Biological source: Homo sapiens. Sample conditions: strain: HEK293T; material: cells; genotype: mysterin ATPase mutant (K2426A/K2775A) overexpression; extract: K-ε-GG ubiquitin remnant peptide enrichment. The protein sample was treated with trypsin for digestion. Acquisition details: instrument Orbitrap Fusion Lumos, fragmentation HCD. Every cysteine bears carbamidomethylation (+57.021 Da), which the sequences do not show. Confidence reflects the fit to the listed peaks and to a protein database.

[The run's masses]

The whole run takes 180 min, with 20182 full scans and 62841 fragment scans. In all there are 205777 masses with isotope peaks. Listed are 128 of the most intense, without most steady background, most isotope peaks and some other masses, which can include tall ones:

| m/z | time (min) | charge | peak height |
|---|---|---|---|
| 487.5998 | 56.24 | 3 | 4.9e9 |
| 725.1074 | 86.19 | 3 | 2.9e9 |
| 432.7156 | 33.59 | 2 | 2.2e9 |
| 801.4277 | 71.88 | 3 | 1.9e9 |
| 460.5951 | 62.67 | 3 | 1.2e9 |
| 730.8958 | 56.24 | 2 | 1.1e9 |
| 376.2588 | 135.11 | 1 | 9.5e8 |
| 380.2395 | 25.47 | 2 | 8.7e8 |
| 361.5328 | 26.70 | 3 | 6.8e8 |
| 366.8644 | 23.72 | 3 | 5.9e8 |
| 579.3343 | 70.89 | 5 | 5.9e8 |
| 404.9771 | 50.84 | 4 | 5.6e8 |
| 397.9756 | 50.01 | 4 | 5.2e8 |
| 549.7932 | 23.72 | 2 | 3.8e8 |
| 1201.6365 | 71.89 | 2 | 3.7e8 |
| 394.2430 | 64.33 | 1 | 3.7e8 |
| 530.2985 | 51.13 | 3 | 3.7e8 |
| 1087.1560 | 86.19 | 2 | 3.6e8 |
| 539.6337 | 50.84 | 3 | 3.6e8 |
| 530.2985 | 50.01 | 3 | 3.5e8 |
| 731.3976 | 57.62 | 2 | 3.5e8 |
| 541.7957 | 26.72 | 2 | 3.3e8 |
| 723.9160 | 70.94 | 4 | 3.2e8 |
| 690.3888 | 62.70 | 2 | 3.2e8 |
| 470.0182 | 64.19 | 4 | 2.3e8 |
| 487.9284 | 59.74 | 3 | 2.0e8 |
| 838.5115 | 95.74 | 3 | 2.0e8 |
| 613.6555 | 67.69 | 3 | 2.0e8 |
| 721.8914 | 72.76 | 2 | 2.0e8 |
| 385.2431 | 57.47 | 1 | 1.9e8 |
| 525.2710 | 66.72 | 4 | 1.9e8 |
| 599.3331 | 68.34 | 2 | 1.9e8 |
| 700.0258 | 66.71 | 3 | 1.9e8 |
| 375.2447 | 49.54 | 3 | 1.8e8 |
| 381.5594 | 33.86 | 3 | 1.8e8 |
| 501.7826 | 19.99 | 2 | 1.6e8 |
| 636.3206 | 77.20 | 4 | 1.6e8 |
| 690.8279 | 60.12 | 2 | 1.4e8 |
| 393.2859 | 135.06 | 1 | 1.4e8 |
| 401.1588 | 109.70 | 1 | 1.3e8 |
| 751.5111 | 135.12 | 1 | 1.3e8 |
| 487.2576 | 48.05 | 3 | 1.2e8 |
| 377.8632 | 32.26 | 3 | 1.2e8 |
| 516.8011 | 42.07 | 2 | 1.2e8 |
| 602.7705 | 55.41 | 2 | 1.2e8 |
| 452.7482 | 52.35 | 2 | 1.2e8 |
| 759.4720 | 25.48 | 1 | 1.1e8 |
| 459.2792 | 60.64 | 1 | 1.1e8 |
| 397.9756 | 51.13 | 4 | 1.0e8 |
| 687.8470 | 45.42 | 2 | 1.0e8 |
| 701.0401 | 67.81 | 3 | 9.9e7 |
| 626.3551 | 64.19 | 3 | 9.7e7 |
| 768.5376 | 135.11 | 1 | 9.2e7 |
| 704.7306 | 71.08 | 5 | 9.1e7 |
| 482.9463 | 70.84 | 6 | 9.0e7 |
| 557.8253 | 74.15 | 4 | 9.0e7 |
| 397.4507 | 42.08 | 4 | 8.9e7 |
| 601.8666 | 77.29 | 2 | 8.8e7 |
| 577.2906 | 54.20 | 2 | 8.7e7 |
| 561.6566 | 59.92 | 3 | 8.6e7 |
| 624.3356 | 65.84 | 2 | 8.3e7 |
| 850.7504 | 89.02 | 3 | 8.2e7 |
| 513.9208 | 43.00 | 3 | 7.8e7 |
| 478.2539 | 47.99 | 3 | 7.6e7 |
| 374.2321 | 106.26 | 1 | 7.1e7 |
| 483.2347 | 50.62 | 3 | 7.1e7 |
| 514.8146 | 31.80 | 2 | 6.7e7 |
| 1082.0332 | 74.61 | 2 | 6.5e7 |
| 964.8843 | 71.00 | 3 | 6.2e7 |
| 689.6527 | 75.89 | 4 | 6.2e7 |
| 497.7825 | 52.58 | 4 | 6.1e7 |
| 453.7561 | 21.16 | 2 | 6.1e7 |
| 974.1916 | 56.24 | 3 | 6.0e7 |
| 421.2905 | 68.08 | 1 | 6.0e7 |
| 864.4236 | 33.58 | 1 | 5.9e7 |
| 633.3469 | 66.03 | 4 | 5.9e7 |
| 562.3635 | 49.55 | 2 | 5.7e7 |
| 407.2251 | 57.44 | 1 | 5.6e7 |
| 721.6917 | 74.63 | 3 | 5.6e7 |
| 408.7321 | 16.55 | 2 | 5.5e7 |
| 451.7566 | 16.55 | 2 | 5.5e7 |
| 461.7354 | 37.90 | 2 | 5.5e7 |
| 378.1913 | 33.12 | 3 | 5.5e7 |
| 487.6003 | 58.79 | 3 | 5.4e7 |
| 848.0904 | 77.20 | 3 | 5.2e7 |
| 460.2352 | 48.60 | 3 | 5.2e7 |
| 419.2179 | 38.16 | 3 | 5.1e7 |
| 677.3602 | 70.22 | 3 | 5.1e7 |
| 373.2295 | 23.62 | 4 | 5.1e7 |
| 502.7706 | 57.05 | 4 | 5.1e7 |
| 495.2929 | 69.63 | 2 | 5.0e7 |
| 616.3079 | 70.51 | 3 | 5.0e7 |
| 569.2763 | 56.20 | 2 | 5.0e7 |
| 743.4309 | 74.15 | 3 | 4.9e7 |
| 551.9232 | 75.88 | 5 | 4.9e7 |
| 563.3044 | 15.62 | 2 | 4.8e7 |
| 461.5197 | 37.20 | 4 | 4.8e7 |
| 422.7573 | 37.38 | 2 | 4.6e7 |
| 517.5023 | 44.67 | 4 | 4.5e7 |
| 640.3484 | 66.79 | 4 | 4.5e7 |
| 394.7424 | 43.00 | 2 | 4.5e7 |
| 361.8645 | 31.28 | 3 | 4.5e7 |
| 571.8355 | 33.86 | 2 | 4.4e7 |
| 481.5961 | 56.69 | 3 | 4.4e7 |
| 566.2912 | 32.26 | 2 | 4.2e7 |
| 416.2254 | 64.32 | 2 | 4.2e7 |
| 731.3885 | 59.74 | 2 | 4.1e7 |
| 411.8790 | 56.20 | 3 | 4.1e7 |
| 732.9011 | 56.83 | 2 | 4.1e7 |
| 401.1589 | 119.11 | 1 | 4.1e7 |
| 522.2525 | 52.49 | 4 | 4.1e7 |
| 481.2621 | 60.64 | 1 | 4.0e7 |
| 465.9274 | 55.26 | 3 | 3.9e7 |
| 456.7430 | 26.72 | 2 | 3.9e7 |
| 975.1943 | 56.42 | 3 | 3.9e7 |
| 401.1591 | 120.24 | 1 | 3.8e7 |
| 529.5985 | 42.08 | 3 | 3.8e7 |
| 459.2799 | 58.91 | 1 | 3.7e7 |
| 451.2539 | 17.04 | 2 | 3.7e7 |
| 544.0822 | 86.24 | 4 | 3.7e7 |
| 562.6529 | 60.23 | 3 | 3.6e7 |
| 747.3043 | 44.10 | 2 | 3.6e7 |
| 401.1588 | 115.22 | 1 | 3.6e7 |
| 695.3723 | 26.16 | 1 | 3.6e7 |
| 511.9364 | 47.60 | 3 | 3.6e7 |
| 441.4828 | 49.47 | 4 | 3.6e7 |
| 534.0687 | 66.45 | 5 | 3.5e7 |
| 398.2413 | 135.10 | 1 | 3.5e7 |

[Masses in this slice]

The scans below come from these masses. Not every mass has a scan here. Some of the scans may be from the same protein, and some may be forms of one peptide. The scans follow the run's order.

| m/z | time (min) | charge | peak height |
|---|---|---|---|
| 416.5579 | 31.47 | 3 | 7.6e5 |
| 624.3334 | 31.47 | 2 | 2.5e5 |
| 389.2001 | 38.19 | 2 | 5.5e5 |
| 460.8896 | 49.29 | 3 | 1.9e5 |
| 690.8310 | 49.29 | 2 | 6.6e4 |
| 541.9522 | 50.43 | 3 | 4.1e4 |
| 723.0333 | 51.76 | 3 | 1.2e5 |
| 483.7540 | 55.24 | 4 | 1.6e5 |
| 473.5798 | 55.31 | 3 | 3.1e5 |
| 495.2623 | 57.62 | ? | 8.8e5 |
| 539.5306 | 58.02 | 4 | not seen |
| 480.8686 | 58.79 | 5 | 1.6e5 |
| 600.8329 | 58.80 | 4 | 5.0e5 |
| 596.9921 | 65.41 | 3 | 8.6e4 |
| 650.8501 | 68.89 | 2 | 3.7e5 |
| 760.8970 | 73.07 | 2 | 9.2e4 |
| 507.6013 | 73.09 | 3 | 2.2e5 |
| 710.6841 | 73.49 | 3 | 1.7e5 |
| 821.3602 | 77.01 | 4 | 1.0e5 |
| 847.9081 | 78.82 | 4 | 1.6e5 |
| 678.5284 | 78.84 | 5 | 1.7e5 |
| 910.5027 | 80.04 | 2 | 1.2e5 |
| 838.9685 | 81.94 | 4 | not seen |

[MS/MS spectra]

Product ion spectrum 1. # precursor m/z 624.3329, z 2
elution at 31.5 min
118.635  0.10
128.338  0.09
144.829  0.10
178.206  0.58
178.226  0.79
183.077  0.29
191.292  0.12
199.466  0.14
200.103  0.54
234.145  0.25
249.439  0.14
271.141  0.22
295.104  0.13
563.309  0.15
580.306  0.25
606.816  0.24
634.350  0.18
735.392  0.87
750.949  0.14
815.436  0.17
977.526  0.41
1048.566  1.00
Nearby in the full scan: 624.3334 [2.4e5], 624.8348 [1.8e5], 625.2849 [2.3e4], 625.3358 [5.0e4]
Rank 1: AQAK[+114.0429]TASELSK
Posterior probability: 0.99
From: Outer dense fiber protein 2 (ODF2, Q5BJF6)
Fragment annotation:
118.635  0.10 <n/a>
128.338  0.09 <n/a>
144.829  0.10 <n/a>
178.206  0.58 <n/a>
178.226  0.79 <n/a>
183.077  0.29 <b2-17>
191.292  0.12 <n/a>
199.466  0.14 <n/a>
200.103  0.54 <b2>
234.145  0.25 <y2>
249.439  0.14 <n/a>
271.141  0.22 <b3>
295.104  0.13 <n/a>
563.309  0.15 <y5>
580.306  0.25 <y10-17(2+)>
606.816  0.24 <n/a>
634.350  0.18 <y6>
735.392  0.87 <y7>
750.949  0.14 <n/a>
815.436  0.17 <n/a>
977.526  0.41 <y8>
1048.566  1.00 <y9>

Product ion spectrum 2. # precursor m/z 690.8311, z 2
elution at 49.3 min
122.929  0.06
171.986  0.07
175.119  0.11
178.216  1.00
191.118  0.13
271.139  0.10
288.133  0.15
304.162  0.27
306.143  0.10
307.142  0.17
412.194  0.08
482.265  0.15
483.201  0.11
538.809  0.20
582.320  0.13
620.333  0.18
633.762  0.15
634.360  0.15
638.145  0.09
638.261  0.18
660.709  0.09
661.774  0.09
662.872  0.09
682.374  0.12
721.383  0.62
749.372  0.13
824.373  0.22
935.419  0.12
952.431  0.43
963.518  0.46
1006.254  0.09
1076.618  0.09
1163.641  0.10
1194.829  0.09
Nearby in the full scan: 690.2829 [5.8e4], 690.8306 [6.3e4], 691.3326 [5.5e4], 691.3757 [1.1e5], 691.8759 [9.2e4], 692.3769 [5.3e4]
Rank 1: WK[+114.0429]QYLEDER
Posterior probability: 0.85
From: CUE domain-containing protein 1 (CUEDC1, Q9NWM3)
Fragment annotation:
122.929  0.06 <n/a>
171.986  0.07 <n/a>
175.119  0.11 <y1>
178.216  1.00 <n/a>
191.118  0.13 <n/a>
271.139  0.10 <n/a>
288.133  0.15 <n/a>
304.162  0.27 <y2>
306.143  0.10 <n/a>
307.142  0.17 <n/a>
412.194  0.08 <b2-17>
482.265  0.15 <n/a>
483.201  0.11 <n/a>
538.809  0.20 <n/a>
582.320  0.13 <n/a>
620.333  0.18 <n/a>
633.762  0.15 <n/a>
634.360  0.15 <n/a>
638.145  0.09 <n/a>
638.261  0.18 <n/a>
660.709  0.09 <n/a>
661.774  0.09 <n/a>
662.872  0.09 <n/a>
682.374  0.12 <n/a>
721.383  0.62 <n/a>
749.372  0.13 <n/a>
824.373  0.22 <y6>
935.419  0.12 <y7-17>
952.431  0.43 <y7>
963.518  0.46 <n/a>
1006.254  0.09 <n/a>
1076.618  0.09 <n/a>
1163.641  0.10 <n/a>
1194.829  0.09 <n/a>

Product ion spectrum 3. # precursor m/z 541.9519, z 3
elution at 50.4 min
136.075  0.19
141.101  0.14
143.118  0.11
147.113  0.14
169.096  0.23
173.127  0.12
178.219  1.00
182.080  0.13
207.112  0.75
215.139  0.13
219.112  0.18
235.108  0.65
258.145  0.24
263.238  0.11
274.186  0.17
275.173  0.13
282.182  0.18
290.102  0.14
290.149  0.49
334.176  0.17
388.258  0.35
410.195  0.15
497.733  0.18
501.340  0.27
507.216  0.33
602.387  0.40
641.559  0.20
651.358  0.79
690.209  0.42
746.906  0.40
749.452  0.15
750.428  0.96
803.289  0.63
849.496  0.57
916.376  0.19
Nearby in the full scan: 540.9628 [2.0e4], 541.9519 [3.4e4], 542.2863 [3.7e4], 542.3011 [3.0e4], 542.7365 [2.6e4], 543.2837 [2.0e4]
Rank 1: MK[+114.0429]EEKDFTILQK
Posterior probability: 0.65
Competing matches: MKEEK[+114.0429]DFTILQK (0.35)
The doubt is over which residue is modified.
From: Outer dense fiber protein 2 (ODF2, Q5BJF6)
Fragment annotation (first sequence):
136.075  0.19 <n/a>
141.101  0.14 <n/a>
143.118  0.11 <n/a>
147.113  0.14 <y1>
169.096  0.23 <n/a>
173.127  0.12 <n/a>
178.219  1.00 <n/a>
182.080  0.13 <n/a>
207.112  0.75 <n/a>
215.139  0.13 <n/a>
219.112  0.18 <n/a>
235.108  0.65 <n/a>
258.145  0.24 <y2-17>
263.238  0.11 <n/a>
274.186  0.17 <n/a>
275.173  0.13 <y2>
282.182  0.18 <n/a>
290.102  0.14 <n/a>
290.149  0.49 <n/a>
334.176  0.17 <n/a>
388.258  0.35 <y3>
410.195  0.15 <n/a>
497.733  0.18 <n/a>
501.340  0.27 <y4>
507.216  0.33 <n/a>
602.387  0.40 <y5>
641.559  0.20 <n/a>
651.358  0.79 <n/a>
690.209  0.42 <n/a>
746.906  0.40 <y11(2+)>
749.452  0.15 <y6>
750.428  0.96 <n/a>
803.289  0.63 <n/a>
849.496  0.57 <n/a>
916.376  0.19 <n/a>

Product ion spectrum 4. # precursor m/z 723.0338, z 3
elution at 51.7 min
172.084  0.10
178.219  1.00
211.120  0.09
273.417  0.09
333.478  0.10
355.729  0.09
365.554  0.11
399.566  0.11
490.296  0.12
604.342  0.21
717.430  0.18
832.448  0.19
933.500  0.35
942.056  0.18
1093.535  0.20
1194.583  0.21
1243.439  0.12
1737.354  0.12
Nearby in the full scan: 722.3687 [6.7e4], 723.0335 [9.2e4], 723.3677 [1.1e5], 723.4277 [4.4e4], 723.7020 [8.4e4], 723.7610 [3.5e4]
Rank 1: LKTEK[+114.0429]QMTCTDINTLTR
Posterior probability: 0.50
Competing matches: LK[+114.0429]TEKQMTCTDINTLTR (0.40)
The doubt is over which residue is modified.
From: Outer dense fiber protein 2 (ODF2, Q5BJF6)
Fragment annotation (first sequence):
172.084  0.10 <n/a>
178.219  1.00 <n/a>
211.120  0.09 <n/a>
273.417  0.09 <n/a>
333.478  0.10 <n/a>
355.729  0.09 <n/a>
365.554  0.11 <n/a>
399.566  0.11 <n/a>
490.296  0.12 <y4>
604.342  0.21 <y5>
717.430  0.18 <y6>
832.448  0.19 <y7>
933.500  0.35 <y8>
942.056  0.18 <n/a>
1093.535  0.20 <y9>
1194.583  0.21 <y10>
1243.439  0.12 <n/a>
1737.354  0.12 <n/a>

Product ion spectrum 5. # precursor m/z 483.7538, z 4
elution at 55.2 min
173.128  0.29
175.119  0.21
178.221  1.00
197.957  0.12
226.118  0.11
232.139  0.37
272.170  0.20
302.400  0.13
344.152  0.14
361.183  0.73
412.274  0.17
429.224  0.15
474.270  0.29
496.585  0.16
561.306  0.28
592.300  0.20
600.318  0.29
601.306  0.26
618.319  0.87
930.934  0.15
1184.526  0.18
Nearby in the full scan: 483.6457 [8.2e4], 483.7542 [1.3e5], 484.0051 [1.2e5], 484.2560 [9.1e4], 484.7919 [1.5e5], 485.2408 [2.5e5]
Rank 1: DKQNK[+114.0429]PTGFALGSIEGR
Posterior probability: 0.65
Competing matches: DK[+114.0429]QNKPTGFALGSIEGR (0.25)
The doubt is over which residue is modified.
From: mRNA export factor RAE1 (RAE1, P78406)
Fragment annotation (first sequence):
173.128  0.29 <n/a>
175.119  0.21 <y1>
178.221  1.00 <n/a>
197.957  0.12 <n/a>
226.118  0.11 <b2-18>
232.139  0.37 <y2>
272.170  0.20 <n/a>
302.400  0.13 <n/a>
344.152  0.14 <y3-17>
361.183  0.73 <y3>
412.274  0.17 <n/a>
429.224  0.15 <n/a>
474.270  0.29 <y4>
496.585  0.16 <n/a>
561.306  0.28 <y5>
592.300  0.20 <b10-18(2+)>
600.318  0.29 <y6-18>
601.306  0.26 <b10(2+)>
618.319  0.87 <y6>
930.934  0.15 <n/a>
1184.526  0.18 <n/a>

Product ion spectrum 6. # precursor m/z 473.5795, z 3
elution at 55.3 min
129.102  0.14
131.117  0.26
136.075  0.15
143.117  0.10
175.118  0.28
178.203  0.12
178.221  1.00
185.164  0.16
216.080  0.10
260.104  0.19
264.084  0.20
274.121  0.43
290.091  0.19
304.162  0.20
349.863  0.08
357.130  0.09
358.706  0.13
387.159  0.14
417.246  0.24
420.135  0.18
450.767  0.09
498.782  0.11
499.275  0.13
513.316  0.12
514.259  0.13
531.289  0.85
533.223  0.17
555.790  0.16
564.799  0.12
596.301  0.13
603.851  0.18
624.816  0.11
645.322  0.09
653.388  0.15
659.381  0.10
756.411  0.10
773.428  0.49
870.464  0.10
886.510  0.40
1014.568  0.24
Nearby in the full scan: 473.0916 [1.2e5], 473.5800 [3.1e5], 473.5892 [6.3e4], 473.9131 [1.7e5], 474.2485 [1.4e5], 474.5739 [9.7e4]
Rank 1: LCMQIK[+114.0429]NLER
Posterior probability: 0.99
From: Outer dense fiber protein 2 (ODF2, Q5BJF6)
Fragment annotation:
129.102  0.14 <n/a>
131.117  0.26 <n/a>
136.075  0.15 <n/a>
143.117  0.10 <n/a>
175.118  0.28 <y1>
178.203  0.12 <n/a>
178.221  1.00 <n/a>
185.164  0.16 <n/a>
216.080  0.10 <n/a>
260.104  0.19 <int. MQ>
264.084  0.20 <n/a>
274.121  0.43 <b2>
290.091  0.19 <n/a>
304.162  0.20 <y2>
349.863  0.08 <n/a>
357.130  0.09 <n/a>
358.706  0.13 <n/a>
387.159  0.14 <n/a>
417.246  0.24 <y3>
420.135  0.18 <int. CMQ>
450.767  0.09 <n/a>
498.782  0.11 <y7-18(2+)>
499.275  0.13 <y7-17(2+)>
513.316  0.12 <n/a>
514.259  0.13 <y4-17>
531.289  0.85 <y4>
533.223  0.17 <b4>
555.790  0.16 <n/a>
564.799  0.12 <y8-17(2+)>
596.301  0.13 <n/a>
603.851  0.18 <n/a>
624.816  0.11 <n/a>
645.322  0.09 <n/a>
653.388  0.15 <n/a>
659.381  0.10 <n/a>
756.411  0.10 <n/a>
773.428  0.49 <y5>
870.464  0.10 <n/a>
886.510  0.40 <y6>
1014.568  0.24 <y7>

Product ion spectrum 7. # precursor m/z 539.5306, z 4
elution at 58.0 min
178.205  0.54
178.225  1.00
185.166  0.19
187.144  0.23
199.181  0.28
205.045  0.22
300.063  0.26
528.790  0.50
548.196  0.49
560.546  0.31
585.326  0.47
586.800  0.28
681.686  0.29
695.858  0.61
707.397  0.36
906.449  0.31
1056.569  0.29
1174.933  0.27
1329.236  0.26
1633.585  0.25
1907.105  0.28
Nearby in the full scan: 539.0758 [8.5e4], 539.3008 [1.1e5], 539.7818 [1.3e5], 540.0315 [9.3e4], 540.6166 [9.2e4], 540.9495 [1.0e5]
Rank 1: LCCNPVK[+114.0429]LSEITEKPPR
Posterior probability: 0.60
From: NAD-dependent protein deacetylase sirtuin-1 (SIRT1, Q96EB6), if the peptide is right
Fragment annotation:
178.205  0.54 <n/a>
178.225  1.00 <n/a>
185.166  0.19 <n/a>
187.144  0.23 <n/a>
199.181  0.28 <n/a>
205.045  0.22 <n/a>
300.063  0.26 <n/a>
528.790  0.50 <y9(2+)>
548.196  0.49 <b4>
560.546  0.31 <n/a>
585.326  0.47 <y10(2+)>
586.800  0.28 <n/a>
681.686  0.29 <n/a>
695.858  0.61 <n/a>
707.397  0.36 <n/a>
906.449  0.31 <n/a>
1056.569  0.29 <y9>
1174.933  0.27 <n/a>
1329.236  0.26 <n/a>
1633.585  0.25 <n/a>
1907.105  0.28 <n/a>

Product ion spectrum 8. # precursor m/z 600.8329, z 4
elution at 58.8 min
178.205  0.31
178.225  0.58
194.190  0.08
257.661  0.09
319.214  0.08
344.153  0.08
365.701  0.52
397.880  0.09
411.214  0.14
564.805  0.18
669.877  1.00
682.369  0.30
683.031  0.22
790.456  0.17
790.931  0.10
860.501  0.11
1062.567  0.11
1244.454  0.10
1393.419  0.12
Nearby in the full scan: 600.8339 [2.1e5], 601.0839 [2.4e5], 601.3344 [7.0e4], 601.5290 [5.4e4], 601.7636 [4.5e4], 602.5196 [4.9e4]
Rank 1: K[+114.0429]LAAGHELQPLAIVDQRPSSR
Posterior probability: 0.90
From: Gap junction alpha-1 protein (GJA1, P17302)
Fragment annotation:
178.205  0.31 <n/a>
178.225  0.58 <n/a>
194.190  0.08 <n/a>
257.661  0.09 <n/a>
319.214  0.08 <n/a>
344.153  0.08 <n/a>
365.701  0.52 <y6(2+)>
397.880  0.09 <n/a>
411.214  0.14 <b7(2+)>
564.805  0.18 <y10(2+)>
669.877  1.00 <y12(2+)>
682.369  0.30 <y19(3+)>
683.031  0.22 <n/a>
790.456  0.17 <y14(2+)>
790.931  0.10 <n/a>
860.501  0.11 <n/a>
1062.567  0.11 <b9>
1244.454  0.10 <n/a>
1393.419  0.12 <n/a>

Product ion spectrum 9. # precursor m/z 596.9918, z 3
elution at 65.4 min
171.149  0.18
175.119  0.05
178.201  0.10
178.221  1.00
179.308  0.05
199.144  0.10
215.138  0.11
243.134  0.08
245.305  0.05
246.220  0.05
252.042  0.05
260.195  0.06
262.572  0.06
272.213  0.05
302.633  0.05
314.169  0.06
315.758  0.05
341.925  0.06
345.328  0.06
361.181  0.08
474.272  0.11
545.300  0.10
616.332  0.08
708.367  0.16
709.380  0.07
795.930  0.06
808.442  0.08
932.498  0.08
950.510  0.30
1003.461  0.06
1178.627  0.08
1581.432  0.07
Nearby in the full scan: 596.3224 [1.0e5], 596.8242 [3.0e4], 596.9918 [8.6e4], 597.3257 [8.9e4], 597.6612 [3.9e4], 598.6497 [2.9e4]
Rank 1: VVINGQEVK[+114.0429]YALGER
Posterior probability: 0.99
From: Leukotriene A-4 hydrolase (LTA4H, P09960)
Fragment annotation:
171.149  0.18 <a2>
175.119  0.05 <y1>
178.201  0.10 <n/a>
178.221  1.00 <n/a>
179.308  0.05 <n/a>
199.144  0.10 <b2>
215.138  0.11 <n/a>
243.134  0.08 <n/a>
245.305  0.05 <n/a>
246.220  0.05 <n/a>
252.042  0.05 <n/a>
260.195  0.06 <n/a>
262.572  0.06 <n/a>
272.213  0.05 <n/a>
302.633  0.05 <n/a>
314.169  0.06 <n/a>
315.758  0.05 <n/a>
341.925  0.06 <n/a>
345.328  0.06 <n/a>
361.181  0.08 <y3>
474.272  0.11 <y4>
545.300  0.10 <y5>
616.332  0.08 <n/a>
708.367  0.16 <y6>
709.380  0.07 <n/a>
795.930  0.06 <y13(2+)>
808.442  0.08 <n/a>
932.498  0.08 <y7-18>
950.510  0.30 <y7>
1003.461  0.06 <n/a>
1178.627  0.08 <y9>
1581.432  0.07 <n/a>

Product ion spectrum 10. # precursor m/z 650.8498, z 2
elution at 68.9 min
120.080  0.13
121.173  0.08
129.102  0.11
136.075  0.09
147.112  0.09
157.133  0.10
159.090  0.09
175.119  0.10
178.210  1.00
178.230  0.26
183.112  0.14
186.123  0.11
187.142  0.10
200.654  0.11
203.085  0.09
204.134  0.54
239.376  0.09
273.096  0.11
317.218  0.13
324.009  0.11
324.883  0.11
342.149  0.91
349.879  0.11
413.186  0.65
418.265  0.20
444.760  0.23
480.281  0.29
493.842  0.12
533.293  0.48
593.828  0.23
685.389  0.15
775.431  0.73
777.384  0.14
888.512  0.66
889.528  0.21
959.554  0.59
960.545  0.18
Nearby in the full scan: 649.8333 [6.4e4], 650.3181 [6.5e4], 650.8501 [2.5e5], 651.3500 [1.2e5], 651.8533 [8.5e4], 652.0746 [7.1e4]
Rank 1: [-17.0265]-QVMALK[+114.0429]DTIGK
Posterior probability: 0.99
From: Outer dense fiber protein 2 (ODF2, Q5BJF6)
Fragment annotation:
120.080  0.13 <n/a>
121.173  0.08 <n/a>
129.102  0.11 <y1-18>
136.075  0.09 <n/a>
147.112  0.09 <y1>
157.133  0.10 <n/a>
159.090  0.09 <n/a>
175.119  0.10 <n/a>
178.210  1.00 <n/a>
178.230  0.26 <n/a>
183.112  0.14 <a2>
186.123  0.11 <y2-18>
187.142  0.10 <n/a>
200.654  0.11 <n/a>
203.085  0.09 <int. MA>
204.134  0.54 <y2>
239.376  0.09 <n/a>
273.096  0.11 <n/a>
317.218  0.13 <y3>
324.009  0.11 <n/a>
324.883  0.11 <n/a>
342.149  0.91 <b3>
349.879  0.11 <n/a>
413.186  0.65 <b4>
418.265  0.20 <y4>
444.760  0.23 <y7(2+)>
480.281  0.29 <y8(2+)>
493.842  0.12 <n/a>
533.293  0.48 <y5>
593.828  0.23 <n/a>
685.389  0.15 <n/a>
775.431  0.73 <y6>
777.384  0.14 <n/a>
888.512  0.66 <y7>
889.528  0.21 <n/a>
959.554  0.59 <y8>
960.545  0.18 <n/a>

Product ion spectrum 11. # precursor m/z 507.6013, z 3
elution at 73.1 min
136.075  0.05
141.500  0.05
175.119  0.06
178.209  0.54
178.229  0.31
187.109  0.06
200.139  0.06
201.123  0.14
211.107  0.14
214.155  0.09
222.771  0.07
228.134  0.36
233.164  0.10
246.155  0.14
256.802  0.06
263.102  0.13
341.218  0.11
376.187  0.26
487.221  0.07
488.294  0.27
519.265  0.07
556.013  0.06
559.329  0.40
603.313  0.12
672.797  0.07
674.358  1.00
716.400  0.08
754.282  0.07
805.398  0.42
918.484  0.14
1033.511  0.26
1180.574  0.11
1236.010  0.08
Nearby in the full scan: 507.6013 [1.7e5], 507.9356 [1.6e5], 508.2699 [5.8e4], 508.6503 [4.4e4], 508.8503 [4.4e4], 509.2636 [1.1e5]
Rank 1: VQIFDLMDAK[+114.0429]AR
Posterior probability: 0.99
From: Serine/threonine-protein kinase Nek7 (NEK7, Q8TDX7)
Fragment annotation:
136.075  0.05 <n/a>
141.500  0.05 <n/a>
175.119  0.06 <y1>
178.209  0.54 <n/a>
178.229  0.31 <n/a>
187.109  0.06 <n/a>
200.139  0.06 <a2>
201.123  0.14 <n/a>
211.107  0.14 <b2-17>
214.155  0.09 <n/a>
222.771  0.07 <n/a>
228.134  0.36 <b2>
233.164  0.10 <n/a>
246.155  0.14 <y2>
256.802  0.06 <n/a>
263.102  0.13 <int. FD>
341.218  0.11 <b3>
376.187  0.26 <int. IFD>
487.221  0.07 <n/a>
488.294  0.27 <b4>
519.265  0.07 <n/a>
556.013  0.06 <n/a>
559.329  0.40 <y4>
603.313  0.12 <b5>
672.797  0.07 <n/a>
674.358  1.00 <y5>
716.400  0.08 <b6>
754.282  0.07 <n/a>
805.398  0.42 <y6>
918.484  0.14 <y7>
1033.511  0.26 <b9>
1180.574  0.11 <y9>
1236.010  0.08 <n/a>

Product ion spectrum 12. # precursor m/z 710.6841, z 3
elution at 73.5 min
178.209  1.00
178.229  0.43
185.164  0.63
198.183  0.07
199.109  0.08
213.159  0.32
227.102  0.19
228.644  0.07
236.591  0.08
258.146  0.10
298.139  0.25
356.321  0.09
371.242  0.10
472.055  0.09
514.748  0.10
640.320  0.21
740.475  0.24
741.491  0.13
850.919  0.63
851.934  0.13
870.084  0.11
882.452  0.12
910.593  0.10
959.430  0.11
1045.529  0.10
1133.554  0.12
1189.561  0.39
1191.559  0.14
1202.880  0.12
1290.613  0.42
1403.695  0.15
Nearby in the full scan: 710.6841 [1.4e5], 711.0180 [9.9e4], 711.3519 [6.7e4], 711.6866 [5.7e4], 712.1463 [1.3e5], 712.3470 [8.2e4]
Rank 1: VLGCPEALTGSYK[+114.0429]SMFQK
Posterior probability: 0.90
From: DNA polymerase alpha subunit B (POLA2, Q14181)
Fragment annotation:
178.209  1.00 <n/a>
178.229  0.43 <n/a>
185.164  0.63 <a2>
198.183  0.07 <n/a>
199.109  0.08 <int. PE-28>
213.159  0.32 <b2>
227.102  0.19 <int. PE>
228.644  0.07 <n/a>
236.591  0.08 <n/a>
258.146  0.10 <y2-17>
298.139  0.25 <int. PEA>
356.321  0.09 <n/a>
371.242  0.10 <n/a>
472.055  0.09 <n/a>
514.748  0.10 <y7-17(2+)>
640.320  0.21 <y5>
740.475  0.24 <n/a>
741.491  0.13 <n/a>
850.919  0.63 <y14(2+)>
851.934  0.13 <n/a>
870.084  0.11 <n/a>
882.452  0.12 <y6>
910.593  0.10 <n/a>
959.430  0.11 <y16(2+)>
1045.529  0.10 <y7>
1133.554  0.12 <n/a>
1189.561  0.39 <y9>
1191.559  0.14 <n/a>
1202.880  0.12 <n/a>
1290.613  0.42 <y10>
1403.695  0.15 <y11>

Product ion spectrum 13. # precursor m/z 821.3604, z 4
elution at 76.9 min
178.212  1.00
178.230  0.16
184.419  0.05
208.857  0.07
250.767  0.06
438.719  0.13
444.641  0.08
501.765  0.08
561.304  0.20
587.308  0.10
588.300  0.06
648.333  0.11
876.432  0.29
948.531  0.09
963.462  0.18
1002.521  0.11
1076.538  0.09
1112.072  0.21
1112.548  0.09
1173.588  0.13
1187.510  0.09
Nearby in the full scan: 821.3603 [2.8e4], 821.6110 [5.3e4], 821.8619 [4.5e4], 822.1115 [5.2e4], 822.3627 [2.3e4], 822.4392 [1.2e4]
Rank 1: DCGSQK[+114.0429]YAYFN[+0.9840]GCSSPTAPLSPMSPPGYK
Posterior probability: 0.55
From: Gap junction alpha-1 protein (GJA1, P17302), if the peptide is right
Fragment annotation:
178.212  1.00 <n/a>
178.230  0.16 <n/a>
184.419  0.05 <n/a>
208.857  0.07 <n/a>
250.767  0.06 <n/a>
438.719  0.13 <y8(2+)>
444.641  0.08 <n/a>
501.765  0.08 <n/a>
561.304  0.20 <y5>
587.308  0.10 <y11(2+)>
588.300  0.06 <n/a>
648.333  0.11 <y6>
876.432  0.29 <y8>
948.531  0.09 <n/a>
963.462  0.18 <y9>
1002.521  0.11 <n/a>
1076.538  0.09 <y10>
1112.072  0.21 <n/a>
1112.548  0.09 <n/a>
1173.588  0.13 <y11>
1187.510  0.09 <n/a>

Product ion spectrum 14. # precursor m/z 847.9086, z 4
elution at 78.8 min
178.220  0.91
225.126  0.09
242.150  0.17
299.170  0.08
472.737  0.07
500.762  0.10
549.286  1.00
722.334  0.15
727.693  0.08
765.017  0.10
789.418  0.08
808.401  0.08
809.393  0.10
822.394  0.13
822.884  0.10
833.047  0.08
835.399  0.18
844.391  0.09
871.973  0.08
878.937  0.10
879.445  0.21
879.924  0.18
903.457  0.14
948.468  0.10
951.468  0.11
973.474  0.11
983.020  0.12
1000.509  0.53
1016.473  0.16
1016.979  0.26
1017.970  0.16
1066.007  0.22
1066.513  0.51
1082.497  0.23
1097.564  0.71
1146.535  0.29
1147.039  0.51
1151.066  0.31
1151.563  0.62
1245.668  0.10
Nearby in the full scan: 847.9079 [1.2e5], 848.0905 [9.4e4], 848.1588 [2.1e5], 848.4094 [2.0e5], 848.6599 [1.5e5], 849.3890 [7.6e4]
Rank 1: YDK[+114.0429]SNILWDKEHIYDEQPPNVEEWVK
Posterior probability: 0.90
From: Occludin (OCLN, Q16625)
Fragment annotation:
178.220  0.91 <n/a>
225.126  0.09 <n/a>
242.150  0.17 <n/a>
299.170  0.08 <n/a>
472.737  0.07 <n/a>
500.762  0.10 <y8(2+)>
549.286  1.00 <y9(2+)>
722.334  0.15 <n/a>
727.693  0.08 <n/a>
765.017  0.10 <n/a>
789.418  0.08 <y6>
808.401  0.08 <n/a>
809.393  0.10 <n/a>
822.394  0.13 <b12(2+)>
822.884  0.10 <n/a>
833.047  0.08 <n/a>
835.399  0.18 <b6>
844.391  0.09 <n/a>
871.973  0.08 <n/a>
878.937  0.10 <b13(2+)>
879.445  0.21 <n/a>
879.924  0.18 <n/a>
903.457  0.14 <y7>
948.468  0.10 <b7>
951.468  0.11 <b14-18(2+)>
973.474  0.11 <n/a>
983.020  0.12 <n/a>
1000.509  0.53 <y8>
1016.473  0.16 <n/a>
1016.979  0.26 <n/a>
1017.970  0.16 <b15(2+)>
1066.007  0.22 <n/a>
1066.513  0.51 <n/a>
1082.497  0.23 <b16(2+)>
1097.564  0.71 <y9>
1146.535  0.29 <b17(2+)>
1147.039  0.51 <b17(2+) isotope>
1151.066  0.31 <n/a>
1151.563  0.62 <n/a>
1245.668  0.10 <n/a>

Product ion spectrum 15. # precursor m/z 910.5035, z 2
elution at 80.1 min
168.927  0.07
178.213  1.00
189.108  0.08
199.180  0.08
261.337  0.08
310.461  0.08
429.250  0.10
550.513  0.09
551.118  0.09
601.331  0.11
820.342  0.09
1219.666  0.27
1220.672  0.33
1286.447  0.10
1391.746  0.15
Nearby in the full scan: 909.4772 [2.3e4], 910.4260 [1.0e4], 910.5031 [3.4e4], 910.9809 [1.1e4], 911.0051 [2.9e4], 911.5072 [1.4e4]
Rank 1: SK[+114.0429]VTAPLECSFLLLK
Posterior probability: 0.60
From: Zinc finger TRAF-type-containing protein 1 (ZFTRAF1, P0DTL6), if the peptide is right
Fragment annotation:
168.927  0.07 <n/a>
178.213  1.00 <n/a>
189.108  0.08 <n/a>
199.180  0.08 <n/a>
261.337  0.08 <n/a>
310.461  0.08 <n/a>
429.250  0.10 <b3>
550.513  0.09 <n/a>
551.118  0.09 <n/a>
601.331  0.11 <b5>
820.342  0.09 <n/a>
1219.666  0.27 <y10>
1220.672  0.33 <y10 isotope>
1286.447  0.10 <n/a>
1391.746  0.15 <y12>

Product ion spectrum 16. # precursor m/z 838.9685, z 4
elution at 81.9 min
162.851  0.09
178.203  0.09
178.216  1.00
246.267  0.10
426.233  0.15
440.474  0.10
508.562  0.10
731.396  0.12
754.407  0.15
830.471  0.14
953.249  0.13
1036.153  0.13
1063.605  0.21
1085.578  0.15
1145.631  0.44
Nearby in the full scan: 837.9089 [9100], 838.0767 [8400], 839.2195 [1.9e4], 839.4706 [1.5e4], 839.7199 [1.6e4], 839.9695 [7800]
Rank 1: VRLPCQPLVPGPELRPSAAELK[+114.0429]LEALTQR
Posterior probability: 0.60
From: LIM domain-containing protein 1 (LIMD1, Q9UGP4), if the peptide is right
Fragment annotation:
162.851  0.09 <n/a>
178.203  0.09 <n/a>
178.216  1.00 <n/a>
246.267  0.10 <n/a>
426.233  0.15 <b7(2+)>
440.474  0.10 <n/a>
508.562  0.10 <n/a>
731.396  0.12 <n/a>
754.407  0.15 <b6>
830.471  0.14 <y7>
953.249  0.13 <n/a>
1036.153  0.13 <n/a>
1063.605  0.21 <b9>
1085.578  0.15 <n/a>
1145.631  0.44 <y20(2+)>

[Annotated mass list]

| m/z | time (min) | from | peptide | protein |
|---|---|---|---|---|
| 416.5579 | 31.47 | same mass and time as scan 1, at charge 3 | AQAK[+114.0429]TASELSK | ODF2 |
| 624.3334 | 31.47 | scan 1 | AQAK[+114.0429]TASELSK | ODF2 |
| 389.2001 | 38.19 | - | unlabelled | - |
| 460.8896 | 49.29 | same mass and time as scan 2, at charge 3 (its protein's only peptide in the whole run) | WK[+114.0429]QYLEDER | CUEDC1 (rests on one peptide) |
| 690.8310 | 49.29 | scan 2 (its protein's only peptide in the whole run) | WK[+114.0429]QYLEDER | CUEDC1 (rests on one peptide) |
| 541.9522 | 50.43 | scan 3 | MK[+114.0429]EEKDFTILQK (site uncertain) | ODF2 |
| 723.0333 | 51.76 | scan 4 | LKTEK[+114.0429]QMTCTDINTLTR (site uncertain) | ODF2 |
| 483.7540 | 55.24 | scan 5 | DKQNK[+114.0429]PTGFALGSIEGR (site uncertain) | RAE1 |
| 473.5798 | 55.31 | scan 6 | LCMQIK[+114.0429]NLER | ODF2 |
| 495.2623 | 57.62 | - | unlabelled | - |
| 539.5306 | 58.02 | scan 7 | LCCNPVK[+114.0429]LSEITEKPPR (uncertain) | SIRT1, if the peptide is right |
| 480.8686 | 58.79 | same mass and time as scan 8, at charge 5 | K[+114.0429]LAAGHELQPLAIVDQRPSSR | GJA1 |
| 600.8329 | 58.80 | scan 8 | K[+114.0429]LAAGHELQPLAIVDQRPSSR | GJA1 |
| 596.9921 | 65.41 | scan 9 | VVINGQEVK[+114.0429]YALGER | LTA4H |
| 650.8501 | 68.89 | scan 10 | [-17.0265]-QVMALK[+114.0429]DTIGK | ODF2 |
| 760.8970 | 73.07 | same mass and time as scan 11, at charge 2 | VQIFDLMDAK[+114.0429]AR | NEK7 |
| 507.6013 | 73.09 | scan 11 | VQIFDLMDAK[+114.0429]AR | NEK7 |
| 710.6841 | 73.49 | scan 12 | VLGCPEALTGSYK[+114.0429]SMFQK | POLA2 |
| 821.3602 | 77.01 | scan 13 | DCGSQK[+114.0429]YAYFN[+0.9840]GCSSPTAPLSPMSPPGYK (uncertain) | GJA1, if the peptide is right |
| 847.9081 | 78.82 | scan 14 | YDK[+114.0429]SNILWDKEHIYDEQPPNVEEWVK | OCLN |
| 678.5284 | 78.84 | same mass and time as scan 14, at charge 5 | YDK[+114.0429]SNILWDKEHIYDEQPPNVEEWVK | OCLN |
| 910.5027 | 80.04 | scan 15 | SK[+114.0429]VTAPLECSFLLLK (uncertain) | ZFTRAF1, if the peptide is right |
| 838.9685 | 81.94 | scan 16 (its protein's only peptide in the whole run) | VRLPCQPLVPGPELRPSAAELK[+114.0429]LEALTQR (uncertain) | LIMD1, if the peptide is right (rests on one peptide) |

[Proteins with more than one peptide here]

- Scans 1, 3, 4, 6 and 10: 5 peptides of Outer dense fiber protein 2 (ODF2, Q5BJF6). These scans cover residues 186-197, 224-251, 330-340 and 363-372 of its 829 residues.